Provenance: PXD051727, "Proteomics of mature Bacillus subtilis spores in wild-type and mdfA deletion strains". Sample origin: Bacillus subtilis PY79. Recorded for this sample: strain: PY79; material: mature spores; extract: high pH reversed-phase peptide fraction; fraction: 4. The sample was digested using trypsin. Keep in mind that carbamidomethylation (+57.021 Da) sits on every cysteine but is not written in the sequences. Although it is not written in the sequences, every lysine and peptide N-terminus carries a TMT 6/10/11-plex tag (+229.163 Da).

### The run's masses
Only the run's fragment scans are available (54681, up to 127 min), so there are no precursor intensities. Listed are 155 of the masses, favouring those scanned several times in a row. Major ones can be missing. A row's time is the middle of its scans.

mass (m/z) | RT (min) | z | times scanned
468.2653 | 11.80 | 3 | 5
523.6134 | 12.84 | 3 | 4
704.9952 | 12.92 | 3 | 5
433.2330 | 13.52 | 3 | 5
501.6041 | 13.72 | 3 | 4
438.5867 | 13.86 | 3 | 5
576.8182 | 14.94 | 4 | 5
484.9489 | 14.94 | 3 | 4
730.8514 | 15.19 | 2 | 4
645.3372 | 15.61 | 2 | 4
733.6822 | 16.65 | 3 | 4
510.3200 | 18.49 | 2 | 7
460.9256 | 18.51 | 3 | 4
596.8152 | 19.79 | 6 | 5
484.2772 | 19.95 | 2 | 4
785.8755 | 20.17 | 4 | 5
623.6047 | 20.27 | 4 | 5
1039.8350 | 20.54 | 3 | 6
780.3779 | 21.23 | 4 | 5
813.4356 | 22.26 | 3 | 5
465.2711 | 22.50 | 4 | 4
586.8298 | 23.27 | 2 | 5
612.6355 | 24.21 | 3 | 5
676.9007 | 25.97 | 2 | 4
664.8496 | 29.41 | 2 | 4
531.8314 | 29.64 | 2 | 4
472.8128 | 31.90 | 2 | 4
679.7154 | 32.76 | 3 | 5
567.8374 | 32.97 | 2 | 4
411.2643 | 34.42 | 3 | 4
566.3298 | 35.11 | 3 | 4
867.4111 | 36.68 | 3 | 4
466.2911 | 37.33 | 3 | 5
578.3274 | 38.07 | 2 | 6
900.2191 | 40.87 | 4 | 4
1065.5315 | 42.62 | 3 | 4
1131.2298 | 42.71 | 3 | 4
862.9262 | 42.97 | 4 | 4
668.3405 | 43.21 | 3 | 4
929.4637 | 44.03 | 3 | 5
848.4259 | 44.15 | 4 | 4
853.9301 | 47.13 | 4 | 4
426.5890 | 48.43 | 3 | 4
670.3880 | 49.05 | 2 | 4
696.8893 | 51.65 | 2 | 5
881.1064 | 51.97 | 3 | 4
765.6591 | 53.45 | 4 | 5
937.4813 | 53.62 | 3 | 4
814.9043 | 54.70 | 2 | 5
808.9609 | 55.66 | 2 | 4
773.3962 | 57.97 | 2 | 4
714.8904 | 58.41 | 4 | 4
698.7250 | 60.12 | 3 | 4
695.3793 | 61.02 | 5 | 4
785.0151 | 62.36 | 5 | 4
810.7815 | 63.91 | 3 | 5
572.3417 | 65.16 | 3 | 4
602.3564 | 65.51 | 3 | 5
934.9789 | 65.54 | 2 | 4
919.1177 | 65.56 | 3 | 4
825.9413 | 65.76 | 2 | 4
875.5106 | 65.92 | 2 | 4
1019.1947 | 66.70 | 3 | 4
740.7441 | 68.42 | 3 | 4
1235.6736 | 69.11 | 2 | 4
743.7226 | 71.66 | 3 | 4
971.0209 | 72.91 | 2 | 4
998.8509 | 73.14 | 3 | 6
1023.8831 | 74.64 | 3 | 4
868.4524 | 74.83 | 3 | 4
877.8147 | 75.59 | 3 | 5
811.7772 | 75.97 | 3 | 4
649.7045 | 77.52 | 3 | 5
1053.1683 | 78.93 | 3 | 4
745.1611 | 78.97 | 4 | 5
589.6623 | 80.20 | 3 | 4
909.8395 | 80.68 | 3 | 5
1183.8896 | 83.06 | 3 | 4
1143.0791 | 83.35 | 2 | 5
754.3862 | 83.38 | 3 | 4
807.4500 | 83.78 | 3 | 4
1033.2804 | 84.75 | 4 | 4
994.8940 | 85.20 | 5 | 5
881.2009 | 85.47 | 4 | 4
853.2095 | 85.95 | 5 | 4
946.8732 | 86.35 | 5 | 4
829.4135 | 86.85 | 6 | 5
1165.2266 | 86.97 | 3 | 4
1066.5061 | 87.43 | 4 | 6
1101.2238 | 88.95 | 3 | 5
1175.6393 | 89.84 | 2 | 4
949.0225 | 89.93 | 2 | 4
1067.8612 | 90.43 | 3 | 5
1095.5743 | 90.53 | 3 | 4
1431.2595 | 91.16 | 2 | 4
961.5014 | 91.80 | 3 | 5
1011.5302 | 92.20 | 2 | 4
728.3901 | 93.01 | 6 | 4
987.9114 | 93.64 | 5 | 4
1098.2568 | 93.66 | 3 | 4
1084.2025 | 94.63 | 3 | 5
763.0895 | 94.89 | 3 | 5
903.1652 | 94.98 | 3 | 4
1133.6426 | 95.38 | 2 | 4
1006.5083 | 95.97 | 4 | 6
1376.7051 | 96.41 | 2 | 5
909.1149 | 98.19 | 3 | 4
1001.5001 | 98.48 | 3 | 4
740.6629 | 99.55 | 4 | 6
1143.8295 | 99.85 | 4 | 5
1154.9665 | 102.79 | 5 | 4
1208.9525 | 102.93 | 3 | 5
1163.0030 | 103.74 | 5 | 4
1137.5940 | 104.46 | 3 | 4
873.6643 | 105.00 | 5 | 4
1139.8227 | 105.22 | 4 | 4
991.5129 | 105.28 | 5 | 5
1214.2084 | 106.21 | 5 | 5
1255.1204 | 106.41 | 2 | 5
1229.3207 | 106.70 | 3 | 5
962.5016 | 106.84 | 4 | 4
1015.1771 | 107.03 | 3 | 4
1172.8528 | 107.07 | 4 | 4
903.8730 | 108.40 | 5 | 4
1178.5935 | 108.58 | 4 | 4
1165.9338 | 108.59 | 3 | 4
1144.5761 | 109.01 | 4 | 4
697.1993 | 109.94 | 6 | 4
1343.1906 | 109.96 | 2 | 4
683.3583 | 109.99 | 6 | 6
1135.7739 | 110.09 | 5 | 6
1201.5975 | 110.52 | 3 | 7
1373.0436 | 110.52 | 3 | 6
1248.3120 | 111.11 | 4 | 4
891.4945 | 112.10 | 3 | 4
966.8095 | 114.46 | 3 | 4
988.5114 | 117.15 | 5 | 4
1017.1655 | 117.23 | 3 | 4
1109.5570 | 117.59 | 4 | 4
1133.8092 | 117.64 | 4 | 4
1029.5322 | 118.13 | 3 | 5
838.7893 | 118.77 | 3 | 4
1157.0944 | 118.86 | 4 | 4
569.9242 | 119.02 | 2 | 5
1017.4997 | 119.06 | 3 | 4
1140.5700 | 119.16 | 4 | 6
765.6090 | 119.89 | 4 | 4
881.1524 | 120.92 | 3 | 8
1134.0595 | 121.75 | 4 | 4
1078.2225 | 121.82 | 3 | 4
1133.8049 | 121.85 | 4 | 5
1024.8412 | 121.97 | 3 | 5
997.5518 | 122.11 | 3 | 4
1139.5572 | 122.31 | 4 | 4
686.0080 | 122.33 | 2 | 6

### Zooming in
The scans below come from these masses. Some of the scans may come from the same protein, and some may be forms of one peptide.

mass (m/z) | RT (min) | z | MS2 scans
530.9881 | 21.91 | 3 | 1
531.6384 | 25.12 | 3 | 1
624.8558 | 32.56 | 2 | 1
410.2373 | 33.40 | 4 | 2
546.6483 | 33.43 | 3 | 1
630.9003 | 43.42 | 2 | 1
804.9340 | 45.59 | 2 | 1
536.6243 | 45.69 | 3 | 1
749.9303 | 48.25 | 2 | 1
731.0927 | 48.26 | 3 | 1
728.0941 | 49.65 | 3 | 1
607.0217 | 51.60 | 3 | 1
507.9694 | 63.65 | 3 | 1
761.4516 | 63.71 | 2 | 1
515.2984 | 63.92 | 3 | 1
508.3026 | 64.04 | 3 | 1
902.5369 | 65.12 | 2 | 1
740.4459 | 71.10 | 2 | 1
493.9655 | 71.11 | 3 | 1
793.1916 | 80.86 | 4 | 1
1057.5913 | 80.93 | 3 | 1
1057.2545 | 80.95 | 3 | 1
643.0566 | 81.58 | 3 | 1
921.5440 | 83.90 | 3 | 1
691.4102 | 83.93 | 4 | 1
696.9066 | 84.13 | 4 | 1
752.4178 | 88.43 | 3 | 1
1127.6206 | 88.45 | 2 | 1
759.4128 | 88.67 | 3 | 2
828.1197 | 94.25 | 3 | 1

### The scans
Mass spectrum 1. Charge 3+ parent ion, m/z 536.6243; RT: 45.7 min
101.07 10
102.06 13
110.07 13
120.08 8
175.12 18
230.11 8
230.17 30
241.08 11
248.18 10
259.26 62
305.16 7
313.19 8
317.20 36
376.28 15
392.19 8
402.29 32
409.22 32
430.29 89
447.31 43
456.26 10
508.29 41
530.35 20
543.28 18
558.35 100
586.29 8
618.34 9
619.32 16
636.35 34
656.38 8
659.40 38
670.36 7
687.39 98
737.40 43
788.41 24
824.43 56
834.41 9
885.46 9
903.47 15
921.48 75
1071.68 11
What each peak is: 558.35: b3; 687.39: b4; 430.29: b2; 921.48: y8; 824.43: y7; 737.40: y6; 508.29: y4; 659.40: a4; 317.20: b1; 636.35: y5; 402.29: a2; 409.22: y3; 230.17: cleaved tag; 530.35: a3; 175.12: y1; 619.32: y5-NH3; 903.47: y8-H2O; 102.06: E immonium; 101.07: Q immonium; 618.34: y5-H2O; 230.11: int. TQ; 120.08: F immonium; 392.19: y3-NH3; 670.36: b4-NH3; 305.16: y2-NH3
Shortlist:
  SIQEPSTQVSFR - 0.99

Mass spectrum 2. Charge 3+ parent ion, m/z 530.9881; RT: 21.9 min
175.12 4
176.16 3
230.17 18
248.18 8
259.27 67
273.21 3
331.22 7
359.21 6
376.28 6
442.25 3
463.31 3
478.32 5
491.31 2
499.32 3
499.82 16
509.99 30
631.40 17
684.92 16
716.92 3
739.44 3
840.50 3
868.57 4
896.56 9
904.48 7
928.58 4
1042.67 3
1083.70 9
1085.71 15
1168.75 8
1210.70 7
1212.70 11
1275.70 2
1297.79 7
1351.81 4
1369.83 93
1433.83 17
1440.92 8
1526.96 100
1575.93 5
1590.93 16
What each peak is: 230.17: cleaved tag; 631.40: y4; 1085.71: y6; 896.56: b4-CH4SO; 1168.75: y7-CH4SO; 331.22: a1; 359.21: b1; 376.28: y1; 442.25: b2-CH4SO; 463.31: y2
Shortlist:
  EM[Oxidation]PKPASK - 0.90

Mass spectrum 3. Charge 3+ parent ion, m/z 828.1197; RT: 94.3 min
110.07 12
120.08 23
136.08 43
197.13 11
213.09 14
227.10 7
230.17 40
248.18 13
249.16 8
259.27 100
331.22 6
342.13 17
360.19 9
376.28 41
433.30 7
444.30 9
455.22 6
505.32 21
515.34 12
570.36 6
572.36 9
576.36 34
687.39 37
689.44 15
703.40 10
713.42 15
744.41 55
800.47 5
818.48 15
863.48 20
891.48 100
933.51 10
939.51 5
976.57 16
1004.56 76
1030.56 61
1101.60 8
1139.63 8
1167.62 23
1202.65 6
What each peak is: 891.48: b7; 1004.56: b8; 1030.56: y7; 744.41: b6; 136.08: Y immonium; 376.28: y1; 230.17: cleaved tag; 687.39: b5; 576.36: y3; 120.08: F immonium; 1167.62: b9; 505.32: y2; 863.48: a7; 342.13: int. PDE; 976.57: a8; 818.48: y5; 689.44: y4; 213.09: int. PD; 515.34: b3; 933.51: y6; 444.30: b2; 572.36: b4; 1101.60: y8; 1139.63: a9; 1202.65: y9; 331.22: b1; 455.22: int. PDEL; 800.47: y5-H2O
Shortlist:
  TLAGN[Deamidated]GFLYLTAPDELAEK - 0.99

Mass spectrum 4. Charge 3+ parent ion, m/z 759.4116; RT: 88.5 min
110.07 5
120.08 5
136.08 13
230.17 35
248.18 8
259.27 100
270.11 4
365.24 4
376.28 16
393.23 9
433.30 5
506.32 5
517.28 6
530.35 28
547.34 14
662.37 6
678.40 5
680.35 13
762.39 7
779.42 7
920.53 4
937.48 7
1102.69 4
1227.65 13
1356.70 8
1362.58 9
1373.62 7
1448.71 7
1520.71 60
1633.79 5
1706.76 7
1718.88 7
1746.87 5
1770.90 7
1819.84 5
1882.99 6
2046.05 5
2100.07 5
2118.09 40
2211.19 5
What each peak is: 1520.71: b11; 230.17: cleaved tag; 530.35: y3; 376.28: y1; 1227.65: y9; 136.08: Y immonium; 393.23: b1; 1356.70: y10; 1718.88: a13; 1633.79: b12; 433.30: y2; 506.32: b2; 1746.87: b13; 678.40: b4; 920.53: b6; 365.24: a1
Shortlist:
  YLTALEEGNYDIIPGK, carrying a sodium ion in place of a proton (+21.982 Da) at an undetermined site - 0.90

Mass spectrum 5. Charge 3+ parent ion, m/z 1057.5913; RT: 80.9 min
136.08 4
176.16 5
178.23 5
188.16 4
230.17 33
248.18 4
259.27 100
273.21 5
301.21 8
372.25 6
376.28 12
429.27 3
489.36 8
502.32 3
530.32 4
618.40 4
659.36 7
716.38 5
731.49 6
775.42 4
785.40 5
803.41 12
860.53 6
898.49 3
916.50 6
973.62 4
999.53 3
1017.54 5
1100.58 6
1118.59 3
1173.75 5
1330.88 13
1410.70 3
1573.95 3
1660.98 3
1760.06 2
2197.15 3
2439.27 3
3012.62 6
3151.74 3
What each peak is: 230.17: cleaved tag; 1330.88: y7; 803.41: b7; 376.28: y1; 301.21: b1; 489.36: y2; 659.36: b5; 916.50: b8; 1100.58: b10-H2O; 860.53: y5; 731.49: y4; 372.25: b2; 785.40: b7-H2O; 273.21: a1; 716.38: b6; 1017.54: b9; 775.42: a7; 530.32: b4; 618.40: y3; 973.62: y6; 136.08: Y immonium; 1118.59: b10; 2439.27: b20; 1660.98: y11; 429.27: b3; 1410.70: b12; 1573.95: y10; 502.32: a4; 898.49: b8-H2O; 2197.15: b18; 999.53: b9-H2O; 1760.06: y12
Shortlist:
  AAGTEGSLTTYEVSGADKIELELK at M+1 - 0.99

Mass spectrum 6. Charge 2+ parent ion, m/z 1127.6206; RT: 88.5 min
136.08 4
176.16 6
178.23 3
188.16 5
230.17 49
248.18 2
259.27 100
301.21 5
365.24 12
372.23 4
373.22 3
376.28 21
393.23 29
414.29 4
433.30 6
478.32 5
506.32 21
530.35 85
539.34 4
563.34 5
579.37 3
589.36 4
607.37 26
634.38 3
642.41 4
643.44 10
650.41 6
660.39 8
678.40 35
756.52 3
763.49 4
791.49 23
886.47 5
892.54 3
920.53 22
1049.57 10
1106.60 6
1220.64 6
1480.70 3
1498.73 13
Relative to scan 4, the neutral mass is about 21.99 Da lighter. Recurring here: that scan's b1, b2, b4, b6, y1, y2 and y3. Moved by the same mass: that scan's b11 to 1498.73.
What each peak is: 530.35: y3; 230.17: cleaved tag; 678.40: b4; 393.23: b1; 607.37: b3; 791.49: b5; 920.53: b6; 506.32: b2; 376.28: y1; 1498.73: b11; 365.24: a1; 643.44: y4; 1049.57: b7; 660.39: b4-H2O; 433.30: y2; 1106.60: b8; 1220.64: b9; 650.41: a4; 478.32: a2; 589.36: b3-H2O; 763.49: a5; 136.08: Y immonium; 892.54: a6; 756.52: y5; 579.37: a3
Shortlist:
  YLTALEEGNYDIIPGK - 0.99

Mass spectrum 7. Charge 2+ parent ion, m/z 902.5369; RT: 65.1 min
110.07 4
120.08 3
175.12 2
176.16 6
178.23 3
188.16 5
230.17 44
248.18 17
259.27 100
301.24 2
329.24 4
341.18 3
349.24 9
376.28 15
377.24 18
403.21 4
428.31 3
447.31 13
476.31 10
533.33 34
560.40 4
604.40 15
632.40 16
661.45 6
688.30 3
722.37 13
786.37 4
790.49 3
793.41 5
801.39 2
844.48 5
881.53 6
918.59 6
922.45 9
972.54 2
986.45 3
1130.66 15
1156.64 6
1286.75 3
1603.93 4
What each peak is: 230.17: cleaved tag; 376.28: y1; 661.45: y4; 329.24: b1; 1286.75: y11-NH3; 301.24: a1; 972.54: b8
Shortlist:
  VGDSISAINGIATK - 0.20
  VVLEETSVTIQK - 0.05
  something unlisted - 0.75

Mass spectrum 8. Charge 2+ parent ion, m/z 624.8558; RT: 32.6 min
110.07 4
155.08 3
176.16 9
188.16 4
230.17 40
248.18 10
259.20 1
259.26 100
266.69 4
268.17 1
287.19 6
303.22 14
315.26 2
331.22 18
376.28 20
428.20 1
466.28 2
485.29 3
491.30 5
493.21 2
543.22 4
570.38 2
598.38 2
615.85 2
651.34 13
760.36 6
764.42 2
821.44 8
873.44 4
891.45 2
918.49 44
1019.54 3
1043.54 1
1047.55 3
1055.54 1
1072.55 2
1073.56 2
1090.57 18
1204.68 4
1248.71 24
What each peak is: 918.49: y6; 230.17: cleaved tag; 1248.71: p; 376.28: y1; 331.22: b1; 303.22: a1; 651.34: y3; 821.44: y5; 491.30: y2; 543.22: int. PGICD; 873.44: b6; 485.29: b3; 598.38: b4; 764.42: y4; 570.38: a4; 615.85: p-H2O++; 268.17: int. PGI; 428.20: int. PGIC
Shortlist:
  TPGICDK - 0.99

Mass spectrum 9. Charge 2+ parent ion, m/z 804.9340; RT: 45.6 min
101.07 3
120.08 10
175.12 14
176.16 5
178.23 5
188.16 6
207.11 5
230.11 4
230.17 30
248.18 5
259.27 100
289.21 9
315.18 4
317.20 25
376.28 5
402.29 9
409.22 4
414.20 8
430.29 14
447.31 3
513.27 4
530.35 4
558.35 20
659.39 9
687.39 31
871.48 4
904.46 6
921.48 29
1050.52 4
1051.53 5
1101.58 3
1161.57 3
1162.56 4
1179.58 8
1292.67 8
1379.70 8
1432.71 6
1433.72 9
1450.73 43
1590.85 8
What each peak is: 687.39: b4; 230.17: cleaved tag; 921.48: y8; 317.20: b1; 558.35: b3; 175.12: y1; 430.29: b2; 120.08: F immonium; 289.21: a1; 402.29: a2; 659.39: a4; 414.20: int. PSTQ; 1051.53: y9 iso1; 871.48: b6; 1050.52: y9; 513.27: int. PSTQV; 530.35: a3; 409.22: y3; 101.07: Q immonium
Shortlist:
  SIQEPSTQVSFR at M+1 - 0.99

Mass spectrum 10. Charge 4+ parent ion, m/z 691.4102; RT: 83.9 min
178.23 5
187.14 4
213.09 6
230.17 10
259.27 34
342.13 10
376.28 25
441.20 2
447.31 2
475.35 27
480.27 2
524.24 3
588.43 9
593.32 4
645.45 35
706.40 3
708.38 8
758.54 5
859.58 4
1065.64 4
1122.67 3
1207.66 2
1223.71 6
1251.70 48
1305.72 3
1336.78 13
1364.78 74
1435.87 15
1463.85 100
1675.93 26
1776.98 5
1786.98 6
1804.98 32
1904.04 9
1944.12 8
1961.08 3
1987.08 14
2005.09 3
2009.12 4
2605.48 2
What each peak is: 1463.85: b9; 1364.78: b8; 1251.70: b7; 645.45: y4; 1804.98: b12; 475.35: y2; 1675.93: b11; 376.28: y1; 1987.08: b14-H2O; 1336.78: a8; 342.13: int. PDE; 230.17: cleaved tag; 588.43: y3; 1904.04: b13; 708.38: b4; 213.09: int. PD; 1223.71: y18++; 758.54: y5; 1776.98: a12; 859.58: y6; 1065.64: b5; 2005.09: b14; 1122.67: b6; 441.20: int. VPDE; 480.27: b2
Shortlist:
  SYIDKGELVPDEVTIGIVK - 0.99

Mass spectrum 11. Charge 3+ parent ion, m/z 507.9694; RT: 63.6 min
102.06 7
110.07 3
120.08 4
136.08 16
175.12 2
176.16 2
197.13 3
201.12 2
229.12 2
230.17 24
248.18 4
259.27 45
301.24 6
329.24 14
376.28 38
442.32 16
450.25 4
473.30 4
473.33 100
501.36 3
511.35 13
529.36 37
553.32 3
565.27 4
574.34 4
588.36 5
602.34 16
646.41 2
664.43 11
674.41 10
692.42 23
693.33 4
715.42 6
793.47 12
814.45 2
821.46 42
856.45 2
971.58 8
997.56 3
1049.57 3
What each peak is: 473.33: y2; 821.46: b5; 376.28: y1; 529.36: b3; 230.17: cleaved tag; 692.42: b4; 136.08: Y immonium; 442.32: b2; 329.24: b1; 511.35: b3-H2O; 793.47: a5; 664.43: a4; 674.41: b4-H2O; 102.06: E immonium; 301.24: a1; 588.36: y3; 501.36: a3; 1049.57: b7; 229.12: int. LD; 201.12: int. LS
Shortlist:
  VLSYELDPK - 0.99

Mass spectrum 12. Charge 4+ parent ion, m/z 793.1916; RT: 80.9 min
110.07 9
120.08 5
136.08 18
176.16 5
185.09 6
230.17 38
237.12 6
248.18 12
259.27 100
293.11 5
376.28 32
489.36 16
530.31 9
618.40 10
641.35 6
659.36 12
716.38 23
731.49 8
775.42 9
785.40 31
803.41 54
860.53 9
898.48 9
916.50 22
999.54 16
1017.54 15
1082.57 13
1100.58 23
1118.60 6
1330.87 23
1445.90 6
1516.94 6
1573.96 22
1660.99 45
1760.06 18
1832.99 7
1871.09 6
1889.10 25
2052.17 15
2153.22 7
What each peak is: 803.41: b7; 1660.99: y11; 230.17: cleaved tag; 376.28: y1; 785.40: b7-H2O; 1889.10: y13; 1100.58: b10-H2O; 1330.87: y7; 716.38: b6; 916.50: b8; 1573.96: y10; 136.08: Y immonium; 1760.06: y12; 999.54: b9-H2O; 489.36: y2; 2052.17: y14; 1017.54: b9; 659.36: b5; 618.40: y3; 530.31: b4; 898.48: b8-H2O; 860.53: y5; 775.42: a7; 731.49: y4; 2153.22: y15; 1445.90: y8; 641.35: b5-H2O; 1871.09: y13-H2O; 1516.94: y9; 1118.60: b10; 293.11: int. YE
Shortlist:
  AAGTEGSLTTYEVSGADKIELELK - 0.99

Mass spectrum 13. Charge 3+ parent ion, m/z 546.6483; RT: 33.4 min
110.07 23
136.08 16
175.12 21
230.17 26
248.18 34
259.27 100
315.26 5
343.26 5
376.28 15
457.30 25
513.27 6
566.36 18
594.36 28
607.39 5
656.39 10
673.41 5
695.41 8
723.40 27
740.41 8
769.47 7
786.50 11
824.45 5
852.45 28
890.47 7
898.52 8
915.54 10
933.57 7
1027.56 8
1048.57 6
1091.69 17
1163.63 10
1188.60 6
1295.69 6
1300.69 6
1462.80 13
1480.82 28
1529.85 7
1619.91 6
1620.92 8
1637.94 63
What each peak is: 1637.94: p; 594.36: b3; 852.45: b5; 723.40: b4; 230.17: cleaved tag; 457.30: b2; 110.07: H immonium; 175.12: y1; 566.36: a3; 786.50: y6; 1163.63: y9-H2O; 656.39: y5-NH3; 915.54: y7; 898.52: y7-NH3; 695.41: a4; 1027.56: y8-NH3; 769.47: y6-NH3; 1295.69: y10; 1048.57: b7-H2O; 673.41: y5; 824.45: a5; 343.26: b1; 315.26: a1
Shortlist:
  LNHEELTQLRR - 0.99

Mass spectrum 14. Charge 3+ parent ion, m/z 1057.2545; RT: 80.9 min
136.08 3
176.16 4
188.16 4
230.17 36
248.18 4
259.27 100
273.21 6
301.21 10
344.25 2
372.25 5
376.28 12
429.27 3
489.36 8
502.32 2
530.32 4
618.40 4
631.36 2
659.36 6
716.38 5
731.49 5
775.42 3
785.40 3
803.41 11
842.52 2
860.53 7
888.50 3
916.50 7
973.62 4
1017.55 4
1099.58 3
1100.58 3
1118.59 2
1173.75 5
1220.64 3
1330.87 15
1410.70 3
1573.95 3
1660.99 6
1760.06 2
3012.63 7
Same neutral mass as scan 12, at another charge and at about the same time. The peaks in common include that scan's y2, y3, y4, y5, y7, y10, y11 and y12.
What each peak is: 230.17: cleaved tag; 1330.87: y7; 376.28: y1; 803.41: b7; 301.21: b1; 489.36: y2; 916.50: b8; 860.53: y5; 659.36: b5; 1660.99: y11; 273.21: a1; 731.49: y4; 372.25: b2; 716.38: b6; 1017.55: b9; 530.32: b4; 618.40: y3; 973.62: y6; 136.08: Y immonium; 785.40: b7-H2O; 1573.95: y10; 1100.58: b10-H2O; 429.27: b3; 888.50: a8; 775.42: a7; 1410.70: b12; 1760.06: y12; 631.36: a5; 842.52: y5-H2O; 502.32: a4; 344.25: a2; 1118.59: b10
Shortlist:
  AAGTEGSLTTYEVSGADKIELELK - 0.99

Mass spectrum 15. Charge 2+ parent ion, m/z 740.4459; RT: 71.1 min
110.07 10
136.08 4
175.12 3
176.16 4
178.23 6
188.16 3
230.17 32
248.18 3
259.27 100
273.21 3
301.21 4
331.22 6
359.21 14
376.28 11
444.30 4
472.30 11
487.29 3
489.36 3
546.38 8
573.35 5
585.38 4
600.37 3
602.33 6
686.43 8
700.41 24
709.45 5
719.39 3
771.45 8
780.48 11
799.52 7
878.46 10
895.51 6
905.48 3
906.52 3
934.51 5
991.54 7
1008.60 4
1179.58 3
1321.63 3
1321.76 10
What each peak is: 230.17: cleaved tag; 700.41: b4; 359.21: b1; 472.30: b2; 376.28: y1; 780.48: y5; 771.45: b5; 546.38: y3; 991.54: b7; 331.22: a1; 895.51: y6; 934.51: b6; 709.45: y4; 585.38: b3; 136.08: Y immonium; 444.30: a2; 1008.60: y7; 489.36: y2; 906.52: a6
Shortlist:
  ELLDAYGLK - 0.99

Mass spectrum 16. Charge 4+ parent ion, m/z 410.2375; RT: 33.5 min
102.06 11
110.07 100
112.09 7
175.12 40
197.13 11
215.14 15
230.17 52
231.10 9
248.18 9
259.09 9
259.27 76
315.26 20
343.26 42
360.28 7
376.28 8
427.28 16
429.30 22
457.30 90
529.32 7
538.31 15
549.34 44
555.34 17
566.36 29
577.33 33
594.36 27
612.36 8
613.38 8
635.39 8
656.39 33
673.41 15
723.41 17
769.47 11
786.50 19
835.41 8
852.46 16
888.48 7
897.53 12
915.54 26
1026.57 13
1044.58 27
The same neutral mass as scan 13, at another charge and at about the same time. Shared peaks include that scan's b1, b2, b3, y1, y5, y6 and y7.
What each peak is: 110.07: H immonium; 457.30: b2; 230.17: cleaved tag; 343.26: b1; 175.12: y1; 577.33: b3-NH3; 656.39: y5-NH3; 566.36: a3; 594.36: b3; 1044.58: y8; 915.54: y7; 429.30: a2; 315.26: a1; 786.50: y6; 555.34: y4-NH3; 427.28: y3-NH3; 673.41: y5; 215.14: int. LT; 1026.57: y8-H2O; 897.53: y7-H2O; 102.06: E immonium; 769.47: y6-NH3; 197.13: int. LT-H2O; 259.09: int. EE; 231.10: int. EE-CO; 835.41: b5-NH3; 112.09: R-NH3 immonium
Shortlist:
  LNHEELTQLRR - 0.99

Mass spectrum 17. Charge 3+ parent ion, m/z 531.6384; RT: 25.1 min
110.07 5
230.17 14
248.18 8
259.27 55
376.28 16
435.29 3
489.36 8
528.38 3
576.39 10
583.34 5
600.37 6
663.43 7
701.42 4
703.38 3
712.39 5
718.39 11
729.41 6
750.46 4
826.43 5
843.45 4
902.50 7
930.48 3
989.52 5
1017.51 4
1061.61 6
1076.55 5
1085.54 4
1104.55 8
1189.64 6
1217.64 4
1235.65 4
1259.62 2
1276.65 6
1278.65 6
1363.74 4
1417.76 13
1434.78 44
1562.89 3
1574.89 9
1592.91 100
What each peak is: 1592.91: p; 376.28: y1; 230.17: cleaved tag; 576.39: y3; 1104.55: b8; 489.36: y2; 902.50: a6; 663.43: y4; 1189.64: a9; 600.37: b3; 729.41: b4; 1076.55: a8; 989.52: a7; 712.39: b4-NH3; 583.34: b3-NH3; 826.43: b5-NH3; 843.45: b5; 1217.64: b9; 701.42: a4; 1017.51: b7; 750.46: y5; 930.48: b6
Shortlist:
  VRDENSSSLK - 0.99

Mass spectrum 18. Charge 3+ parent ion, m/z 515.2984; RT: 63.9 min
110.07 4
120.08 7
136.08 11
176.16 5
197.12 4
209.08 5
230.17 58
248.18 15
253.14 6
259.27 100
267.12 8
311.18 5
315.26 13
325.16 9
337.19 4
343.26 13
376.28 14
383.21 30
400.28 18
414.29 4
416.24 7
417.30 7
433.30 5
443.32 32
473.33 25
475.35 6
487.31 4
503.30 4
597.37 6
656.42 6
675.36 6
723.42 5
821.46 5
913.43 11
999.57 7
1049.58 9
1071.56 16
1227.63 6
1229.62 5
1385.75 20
What each peak is: 230.17: cleaved tag; 473.33: y2; 1071.56: b7; 376.28: y1; 136.08: Y immonium; 723.42: y4; 821.46: b5
Shortlist:
  VLSYELDPK + a sodium ion in place of a proton (+21.982 Da) (site open) - 0.30
  something unlisted - 0.70

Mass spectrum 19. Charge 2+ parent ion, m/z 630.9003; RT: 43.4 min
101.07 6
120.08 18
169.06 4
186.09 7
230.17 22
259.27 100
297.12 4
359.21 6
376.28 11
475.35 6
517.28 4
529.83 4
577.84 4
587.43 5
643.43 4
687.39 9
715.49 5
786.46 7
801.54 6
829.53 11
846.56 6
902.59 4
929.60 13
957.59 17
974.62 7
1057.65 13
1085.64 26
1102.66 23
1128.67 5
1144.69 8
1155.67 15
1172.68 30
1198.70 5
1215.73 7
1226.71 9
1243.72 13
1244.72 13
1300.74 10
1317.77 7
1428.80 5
What each peak is: 230.17: cleaved tag; 376.28: y1; 687.39: b5; 786.46: b6; 475.35: y2; 801.54: y6; 359.21: b1; 517.28: b3; 902.59: y7
Shortlist:
  ETGLGVVK - 0.90

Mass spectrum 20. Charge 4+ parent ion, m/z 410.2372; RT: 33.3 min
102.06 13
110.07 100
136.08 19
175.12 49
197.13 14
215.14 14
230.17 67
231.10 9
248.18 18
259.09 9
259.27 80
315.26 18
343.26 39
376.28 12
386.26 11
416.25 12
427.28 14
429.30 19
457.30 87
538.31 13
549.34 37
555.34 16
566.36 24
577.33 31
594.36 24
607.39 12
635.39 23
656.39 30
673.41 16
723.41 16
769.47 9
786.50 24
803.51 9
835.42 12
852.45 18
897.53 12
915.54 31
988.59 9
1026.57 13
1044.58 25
Same precursor as scan 16 and at about the same time. The peaks in common include that scan's b1, b2, b3, y1, y5, y6, y7 and y8.
What each peak is: 110.07: H immonium; 457.30: b2; 230.17: cleaved tag; 175.12: y1; 343.26: b1; 577.33: b3-NH3; 915.54: y7; 656.39: y5-NH3; 1044.58: y8; 594.36: b3; 786.50: y6; 566.36: a3; 429.30: a2; 315.26: a1; 852.45: b5; 555.34: y4-NH3; 673.41: y5; 723.41: b4; 215.14: int. LT; 427.28: y3-NH3; 197.13: int. LT-H2O; 1026.57: y8-H2O; 102.06: E immonium; 835.42: b5-NH3; 897.53: y7-H2O; 769.47: y6-NH3; 231.10: int. EE-CO; 259.09: int. EE
Shortlist:
  LNHEELTQLRR - 0.99

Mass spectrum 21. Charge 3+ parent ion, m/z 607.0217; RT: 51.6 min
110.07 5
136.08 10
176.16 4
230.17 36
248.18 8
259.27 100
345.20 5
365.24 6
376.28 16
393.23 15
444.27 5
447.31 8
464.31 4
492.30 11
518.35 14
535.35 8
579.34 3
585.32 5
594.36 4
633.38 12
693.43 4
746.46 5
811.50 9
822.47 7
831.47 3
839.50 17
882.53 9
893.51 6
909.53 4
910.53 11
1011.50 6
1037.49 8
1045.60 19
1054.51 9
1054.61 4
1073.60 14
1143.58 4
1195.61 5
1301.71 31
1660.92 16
What each peak is: 230.17: cleaved tag; 1301.71: b10; 1045.60: a8; 839.50: b6; 376.28: y1; 518.35: y3; 1073.60: b8; 633.38: y4; 910.53: b7; 136.08: Y immonium; 811.50: a6; 447.31: y2; 822.47: b6-NH3; 893.51: b7-NH3; 746.46: y5; 909.53: y6; 594.36: b4-NH3; 693.43: b5-NH3
Shortlist:
  ARPGVEAYLN[Deamidated]AAK - 0.99

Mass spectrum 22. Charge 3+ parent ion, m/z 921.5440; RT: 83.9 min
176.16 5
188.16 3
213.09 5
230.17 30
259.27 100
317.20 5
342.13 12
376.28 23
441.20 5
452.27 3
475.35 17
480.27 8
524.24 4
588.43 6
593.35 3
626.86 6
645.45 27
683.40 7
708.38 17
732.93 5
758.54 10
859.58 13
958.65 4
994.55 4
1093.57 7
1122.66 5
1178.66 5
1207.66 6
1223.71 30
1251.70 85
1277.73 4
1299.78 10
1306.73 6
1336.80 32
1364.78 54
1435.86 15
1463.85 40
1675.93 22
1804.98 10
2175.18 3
The same neutral mass as scan 10, in a different charge state and at about the same time. The peaks in common include scan 10's b12, y1, y2, y3, y4, y5, y6 and y18++.
What each peak is: 1251.70: b7; 1364.78: b8; 1463.85: b9; 1336.80: a8; 1223.71: y18++; 230.17: cleaved tag; 645.45: y4; 376.28: y1; 1675.93: b11; 475.35: y2; 708.38: b4; 1435.86: a9; 859.58: y6; 342.13: int. PDE; 758.54: y5; 1299.78: y10; 1804.98: b12; 480.27: b2; 588.43: y3; 441.20: int. VPDE; 1122.66: b6; 317.20: b1; 213.09: int. PD; 994.55: b14-NH3++; 958.65: y7; 593.35: b3; 452.27: a2
Shortlist:
  SYIDKGELVPDEVTIGIVK - 0.99

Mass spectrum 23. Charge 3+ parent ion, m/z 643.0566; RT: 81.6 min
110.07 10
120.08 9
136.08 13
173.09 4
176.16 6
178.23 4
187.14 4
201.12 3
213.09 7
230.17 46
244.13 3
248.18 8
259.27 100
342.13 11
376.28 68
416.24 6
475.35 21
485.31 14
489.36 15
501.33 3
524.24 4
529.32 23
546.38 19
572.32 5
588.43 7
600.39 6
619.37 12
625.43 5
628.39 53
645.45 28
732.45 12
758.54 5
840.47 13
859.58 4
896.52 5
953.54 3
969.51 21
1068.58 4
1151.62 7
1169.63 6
Relative to scan 22, this peptide measures about 835.46 Da lighter. Recurring here: that scan's y1, y2, y3, y4, y5 and y6. Moved by the same mass: that scan's b7 to 416.24 (b2 here), b8 to 529.32 (b3 here), b9 to 628.39 (b4 here), b11 to 840.47 (b6 here), b12 to 969.51 (b7 here).
What each peak is: 376.28: y1; 628.39: b4; 230.17: cleaved tag; 645.45: y4; 529.32: b3; 969.51: b7; 475.35: y2; 840.47: b6; 342.13: int. PDE; 588.43: y3; 213.09: int. PD; 1151.62: b9-H2O; 600.39: a4; 1169.63: b9; 416.24: b2; 758.54: y5; 859.58: y6; 1068.58: b8; 501.33: a3; 201.12: int. VT
Shortlist:
  GELVPDEVTIGIVK - 0.99

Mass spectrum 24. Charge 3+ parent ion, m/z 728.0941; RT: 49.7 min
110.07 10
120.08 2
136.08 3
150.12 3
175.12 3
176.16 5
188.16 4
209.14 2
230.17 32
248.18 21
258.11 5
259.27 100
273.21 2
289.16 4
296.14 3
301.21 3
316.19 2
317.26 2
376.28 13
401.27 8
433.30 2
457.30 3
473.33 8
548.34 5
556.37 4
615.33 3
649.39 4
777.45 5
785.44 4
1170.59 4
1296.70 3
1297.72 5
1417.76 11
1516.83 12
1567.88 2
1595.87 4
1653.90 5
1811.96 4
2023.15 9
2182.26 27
What each peak is: 230.17: cleaved tag; 376.28: y1; 473.33: y2; 1595.87: b10; 136.08: Y immonium; 301.21: b1; 273.21: a1; 1567.88: a10
Shortlist:
  AITQSESKYEIPK at M+1 - 0.30
  something unlisted - 0.70

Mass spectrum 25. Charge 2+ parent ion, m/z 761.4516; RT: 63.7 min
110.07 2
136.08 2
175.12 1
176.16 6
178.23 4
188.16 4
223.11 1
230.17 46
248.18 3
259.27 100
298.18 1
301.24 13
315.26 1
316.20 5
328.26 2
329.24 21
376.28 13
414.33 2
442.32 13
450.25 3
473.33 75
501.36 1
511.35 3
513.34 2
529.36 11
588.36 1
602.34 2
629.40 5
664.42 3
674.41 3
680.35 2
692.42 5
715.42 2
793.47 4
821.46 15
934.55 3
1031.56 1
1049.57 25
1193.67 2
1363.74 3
Same neutral mass as scan 11, in a different charge state and at about the same time. Recurring here: scan 11's b2, b3, b4, b5, b7, y1, y2 and y3.
What each peak is: 473.33: y2; 230.17: cleaved tag; 1049.57: b7; 329.24: b1; 821.46: b5; 301.24: a1; 442.32: b2; 376.28: y1; 529.36: b3; 692.42: b4; 793.47: a5; 934.55: b6; 664.42: a4; 674.41: b4-H2O; 511.35: b3-H2O; 136.08: Y immonium; 414.33: a2; 1193.67: y8; 588.36: y3; 501.36: a3; 1031.56: b7-H2O
Shortlist:
  VLSYELDPK - 0.99

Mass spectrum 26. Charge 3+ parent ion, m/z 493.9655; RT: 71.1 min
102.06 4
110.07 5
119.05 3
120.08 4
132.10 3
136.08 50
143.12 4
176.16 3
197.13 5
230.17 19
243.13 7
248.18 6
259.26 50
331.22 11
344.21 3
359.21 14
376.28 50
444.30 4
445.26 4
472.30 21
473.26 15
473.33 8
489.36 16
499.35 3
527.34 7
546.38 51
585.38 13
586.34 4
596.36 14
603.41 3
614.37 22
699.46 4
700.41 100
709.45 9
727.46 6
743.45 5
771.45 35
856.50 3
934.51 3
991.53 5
The same neutral mass as scan 15, at another charge and at about the same time. Shared peaks include scan 15's b4, b5, b6, b7, y1, y2, y3 and y4.
What each peak is: 700.41: b4; 546.38: y3; 136.08: Y immonium; 376.28: y1; 771.45: b5; 472.30: b2; 230.17: cleaved tag; 489.36: y2; 359.21: b1; 585.38: b3; 331.22: a1; 709.45: y4; 991.53: b7; 743.45: a5; 444.30: a2; 102.06: E immonium; 934.51: b6
Shortlist:
  ELLDAYGLK - 0.99

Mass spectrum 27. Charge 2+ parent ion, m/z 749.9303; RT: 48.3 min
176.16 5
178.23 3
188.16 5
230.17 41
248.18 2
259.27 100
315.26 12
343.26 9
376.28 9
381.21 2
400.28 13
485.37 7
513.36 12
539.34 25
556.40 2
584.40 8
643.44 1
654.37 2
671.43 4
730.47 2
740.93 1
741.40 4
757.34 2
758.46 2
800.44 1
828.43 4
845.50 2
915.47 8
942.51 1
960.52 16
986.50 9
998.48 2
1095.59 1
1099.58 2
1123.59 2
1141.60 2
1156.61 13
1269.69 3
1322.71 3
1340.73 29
What each peak is: 230.17: cleaved tag; 539.34: y2; 960.52: b8; 400.28: b2; 1156.61: y9; 513.36: b3; 315.26: a1; 376.28: y1; 343.26: b1; 986.50: y7; 915.47: y6; 584.40: b4; 485.37: a3; 828.43: y5; 671.43: b5; 741.40: y4; 1123.59: b9; 1099.58: y8; 758.46: b6; 654.37: y3; 556.40: a4; 730.47: a6; 845.50: b7; 643.44: a5; 1095.59: a9; 942.51: b8-H2O; 740.93: p-H2O++
Shortlist:
  IGLASSSDYK - 0.99

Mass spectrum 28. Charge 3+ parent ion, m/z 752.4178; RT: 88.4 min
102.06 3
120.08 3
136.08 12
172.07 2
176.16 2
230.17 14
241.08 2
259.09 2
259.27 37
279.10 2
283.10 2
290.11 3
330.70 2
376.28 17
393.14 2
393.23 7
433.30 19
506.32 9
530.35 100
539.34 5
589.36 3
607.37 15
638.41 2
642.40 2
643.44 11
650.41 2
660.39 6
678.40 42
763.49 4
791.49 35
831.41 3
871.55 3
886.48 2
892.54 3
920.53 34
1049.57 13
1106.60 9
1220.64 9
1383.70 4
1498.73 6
What each peak is: 530.35: y3; 678.40: b4; 791.49: b5; 920.53: b6; 433.30: y2; 376.28: y1; 607.37: b3; 230.17: cleaved tag; 1049.57: b7; 136.08: Y immonium; 643.44: y4; 506.32: b2; 1106.60: b8; 1220.64: b9; 393.23: b1; 1498.73: b11; 660.39: b4-H2O; 763.49: a5; 1383.70: b10; 871.55: y6; 102.06: E immonium; 589.36: b3-H2O; 892.54: a6; 172.07: int. GN; 259.09: int. EE; 279.10: int. YD; 393.14: int. NYD; 241.08: int. EE-H2O; 650.41: a4
Shortlist:
  YLTALEEGNYDIIPGK at M+1 - 0.99

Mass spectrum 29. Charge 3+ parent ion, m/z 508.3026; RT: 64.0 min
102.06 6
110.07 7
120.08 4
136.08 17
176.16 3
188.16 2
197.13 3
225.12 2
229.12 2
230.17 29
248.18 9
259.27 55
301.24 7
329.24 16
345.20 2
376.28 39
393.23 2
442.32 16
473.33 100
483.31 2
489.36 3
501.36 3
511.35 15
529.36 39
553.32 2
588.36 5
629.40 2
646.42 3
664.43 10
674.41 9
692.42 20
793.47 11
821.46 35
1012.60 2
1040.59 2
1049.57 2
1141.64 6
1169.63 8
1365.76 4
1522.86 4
What each peak is: 473.33: y2; 376.28: y1; 529.36: b3; 821.46: b5; 230.17: cleaved tag; 692.42: b4; 136.08: Y immonium; 442.32: b2; 329.24: b1; 511.35: b3-H2O; 793.47: a5; 664.43: a4; 674.41: b4-H2O; 301.24: a1; 102.06: E immonium; 588.36: y3; 501.36: a3; 229.12: int. LD; 1049.57: b7
Shortlist:
  VLSYELDPK at M+1 - 0.99

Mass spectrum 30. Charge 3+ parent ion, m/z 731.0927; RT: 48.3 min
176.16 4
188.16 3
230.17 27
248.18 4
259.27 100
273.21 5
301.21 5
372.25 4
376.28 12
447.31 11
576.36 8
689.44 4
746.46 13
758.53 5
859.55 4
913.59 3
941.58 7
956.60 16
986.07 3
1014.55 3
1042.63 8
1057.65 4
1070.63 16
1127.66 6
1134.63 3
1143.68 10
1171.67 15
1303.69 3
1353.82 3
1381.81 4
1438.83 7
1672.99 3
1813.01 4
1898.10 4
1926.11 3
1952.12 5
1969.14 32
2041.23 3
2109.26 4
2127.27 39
What each peak is: 230.17: cleaved tag; 956.60: y7; 1070.63: b6-CH4SO; 1171.67: b7-CH4SO; 746.46: y5; 376.28: y1; 447.31: y2; 576.36: y3; 1438.83: b10-CH4SO; 941.58: b5-CH4SO; 301.21: b1; 273.21: a1; 372.25: b2; 1057.65: y8; 1381.81: b9-CH4SO; 859.55: y6; 689.44: y4; 1134.63: b6; 1672.99: y11
Shortlist:
  AAM[Oxidation]KEETPLGLEAK - 0.99

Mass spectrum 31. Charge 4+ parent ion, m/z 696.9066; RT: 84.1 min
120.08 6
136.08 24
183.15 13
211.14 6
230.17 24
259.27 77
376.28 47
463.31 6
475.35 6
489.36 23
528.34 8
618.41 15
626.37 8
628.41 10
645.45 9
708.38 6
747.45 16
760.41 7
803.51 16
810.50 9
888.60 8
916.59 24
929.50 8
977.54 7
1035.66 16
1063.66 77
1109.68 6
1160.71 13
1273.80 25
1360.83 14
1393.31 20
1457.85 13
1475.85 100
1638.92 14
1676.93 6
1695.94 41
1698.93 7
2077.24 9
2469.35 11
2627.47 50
What each peak is: 376.28: y1; 230.17: cleaved tag; 136.08: Y immonium; 645.45: y4; 2077.24: y15; 475.35: y2; 708.38: b4; 1109.68: y8
Shortlist:
  SYIDKGELVPDEVTIGIVK plus a sodium ion in place of a proton (+21.982 Da), site not determined - 0.40
  something unlisted - 0.60

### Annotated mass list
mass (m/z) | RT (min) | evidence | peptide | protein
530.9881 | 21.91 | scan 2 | EM[Oxidation]PKPASK | ymfM
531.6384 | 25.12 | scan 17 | VRDENSSSLK | ymfM
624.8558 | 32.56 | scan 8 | TPGICDK | adk
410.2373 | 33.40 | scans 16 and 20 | LNHEELTQLRR | yhcW
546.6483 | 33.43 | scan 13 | LNHEELTQLRR | yhcW
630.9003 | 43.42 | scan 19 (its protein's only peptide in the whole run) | ETGLGVVK | adeC (rests on one peptide)
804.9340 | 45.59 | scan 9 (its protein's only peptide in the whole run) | SIQEPSTQVSFR at M+1 | gerKA (rests on one peptide)
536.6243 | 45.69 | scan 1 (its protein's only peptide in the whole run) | SIQEPSTQVSFR | gerKA (rests on one peptide)
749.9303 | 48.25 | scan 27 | IGLASSSDYK | yhcW
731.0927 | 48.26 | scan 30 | AAM[Oxidation]KEETPLGLEAK | adk
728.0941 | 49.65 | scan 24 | AITQSESKYEIPK at M+1 (only a guess) | ymfM, if the peptide is right
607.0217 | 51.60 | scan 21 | ARPGVEAYLN[Deamidated]AAK | yhcW
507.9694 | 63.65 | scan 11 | VLSYELDPK | ymfM
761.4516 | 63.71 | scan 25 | VLSYELDPK | ymfM
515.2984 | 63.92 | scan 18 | VLSYELDPK, carrying a sodium ion in place of a proton (+21.982 Da) at an undetermined site (only a guess) | ymfM, if the peptide is right
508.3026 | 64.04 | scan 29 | VLSYELDPK at M+1 | ymfM
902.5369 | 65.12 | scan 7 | VGDSISAINGIATK (only a guess) | -
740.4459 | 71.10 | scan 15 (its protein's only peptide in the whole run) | ELLDAYGLK | ybeY (rests on one peptide)
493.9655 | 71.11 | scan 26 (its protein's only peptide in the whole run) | ELLDAYGLK | ybeY (rests on one peptide)
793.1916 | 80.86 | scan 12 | AAGTEGSLTTYEVSGADKIELELK | ymfM
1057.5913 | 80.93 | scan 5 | AAGTEGSLTTYEVSGADKIELELK at M+1 | ymfM
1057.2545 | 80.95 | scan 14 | AAGTEGSLTTYEVSGADKIELELK | ymfM
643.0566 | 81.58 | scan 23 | GELVPDEVTIGIVK | adk
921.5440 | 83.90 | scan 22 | SYIDKGELVPDEVTIGIVK | adk
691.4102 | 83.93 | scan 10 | SYIDKGELVPDEVTIGIVK | adk
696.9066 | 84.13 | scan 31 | SYIDKGELVPDEVTIGIVK + a sodium ion in place of a proton (+21.982 Da) (site open) (only a guess) | adk, if the peptide is right
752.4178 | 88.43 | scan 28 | YLTALEEGNYDIIPGK at M+1 | ymfM
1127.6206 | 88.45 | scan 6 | YLTALEEGNYDIIPGK | ymfM
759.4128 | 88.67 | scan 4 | YLTALEEGNYDIIPGK with a sodium ion in place of a proton (+21.982 Da) (unlocalised) | ymfM
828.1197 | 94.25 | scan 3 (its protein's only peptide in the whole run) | TLAGN[Deamidated]GFLYLTAPDELAEK | isp (rests on one peptide)

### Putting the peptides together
- Scans 2, 4, 5, 6, 11, 12, 14, 17, 25, 28 and 29: 5 peptides of Uncharacterized membrane protein YmfM (ymfM, O31771). These scans cover residues 16-31, 80-87, 183-206, 215-224 and 262-270 of its 288 residues. Scans 18 and 24 may belong here too.
- Scans 8, 10, 22, 23 and 30: 4 peptides of Adenylate kinase (adk, P16304). These scans cover residues 37-69 and 146-152 of its 217 residues. Scan 31 may belong here too.
- Scans 13, 16, 20, 21 and 27: 3 peptides of Putative phosphatase YhcW (yhcW, P54607). These scans cover residues 64-74, 86-98 and 104-113 of its 220 residues.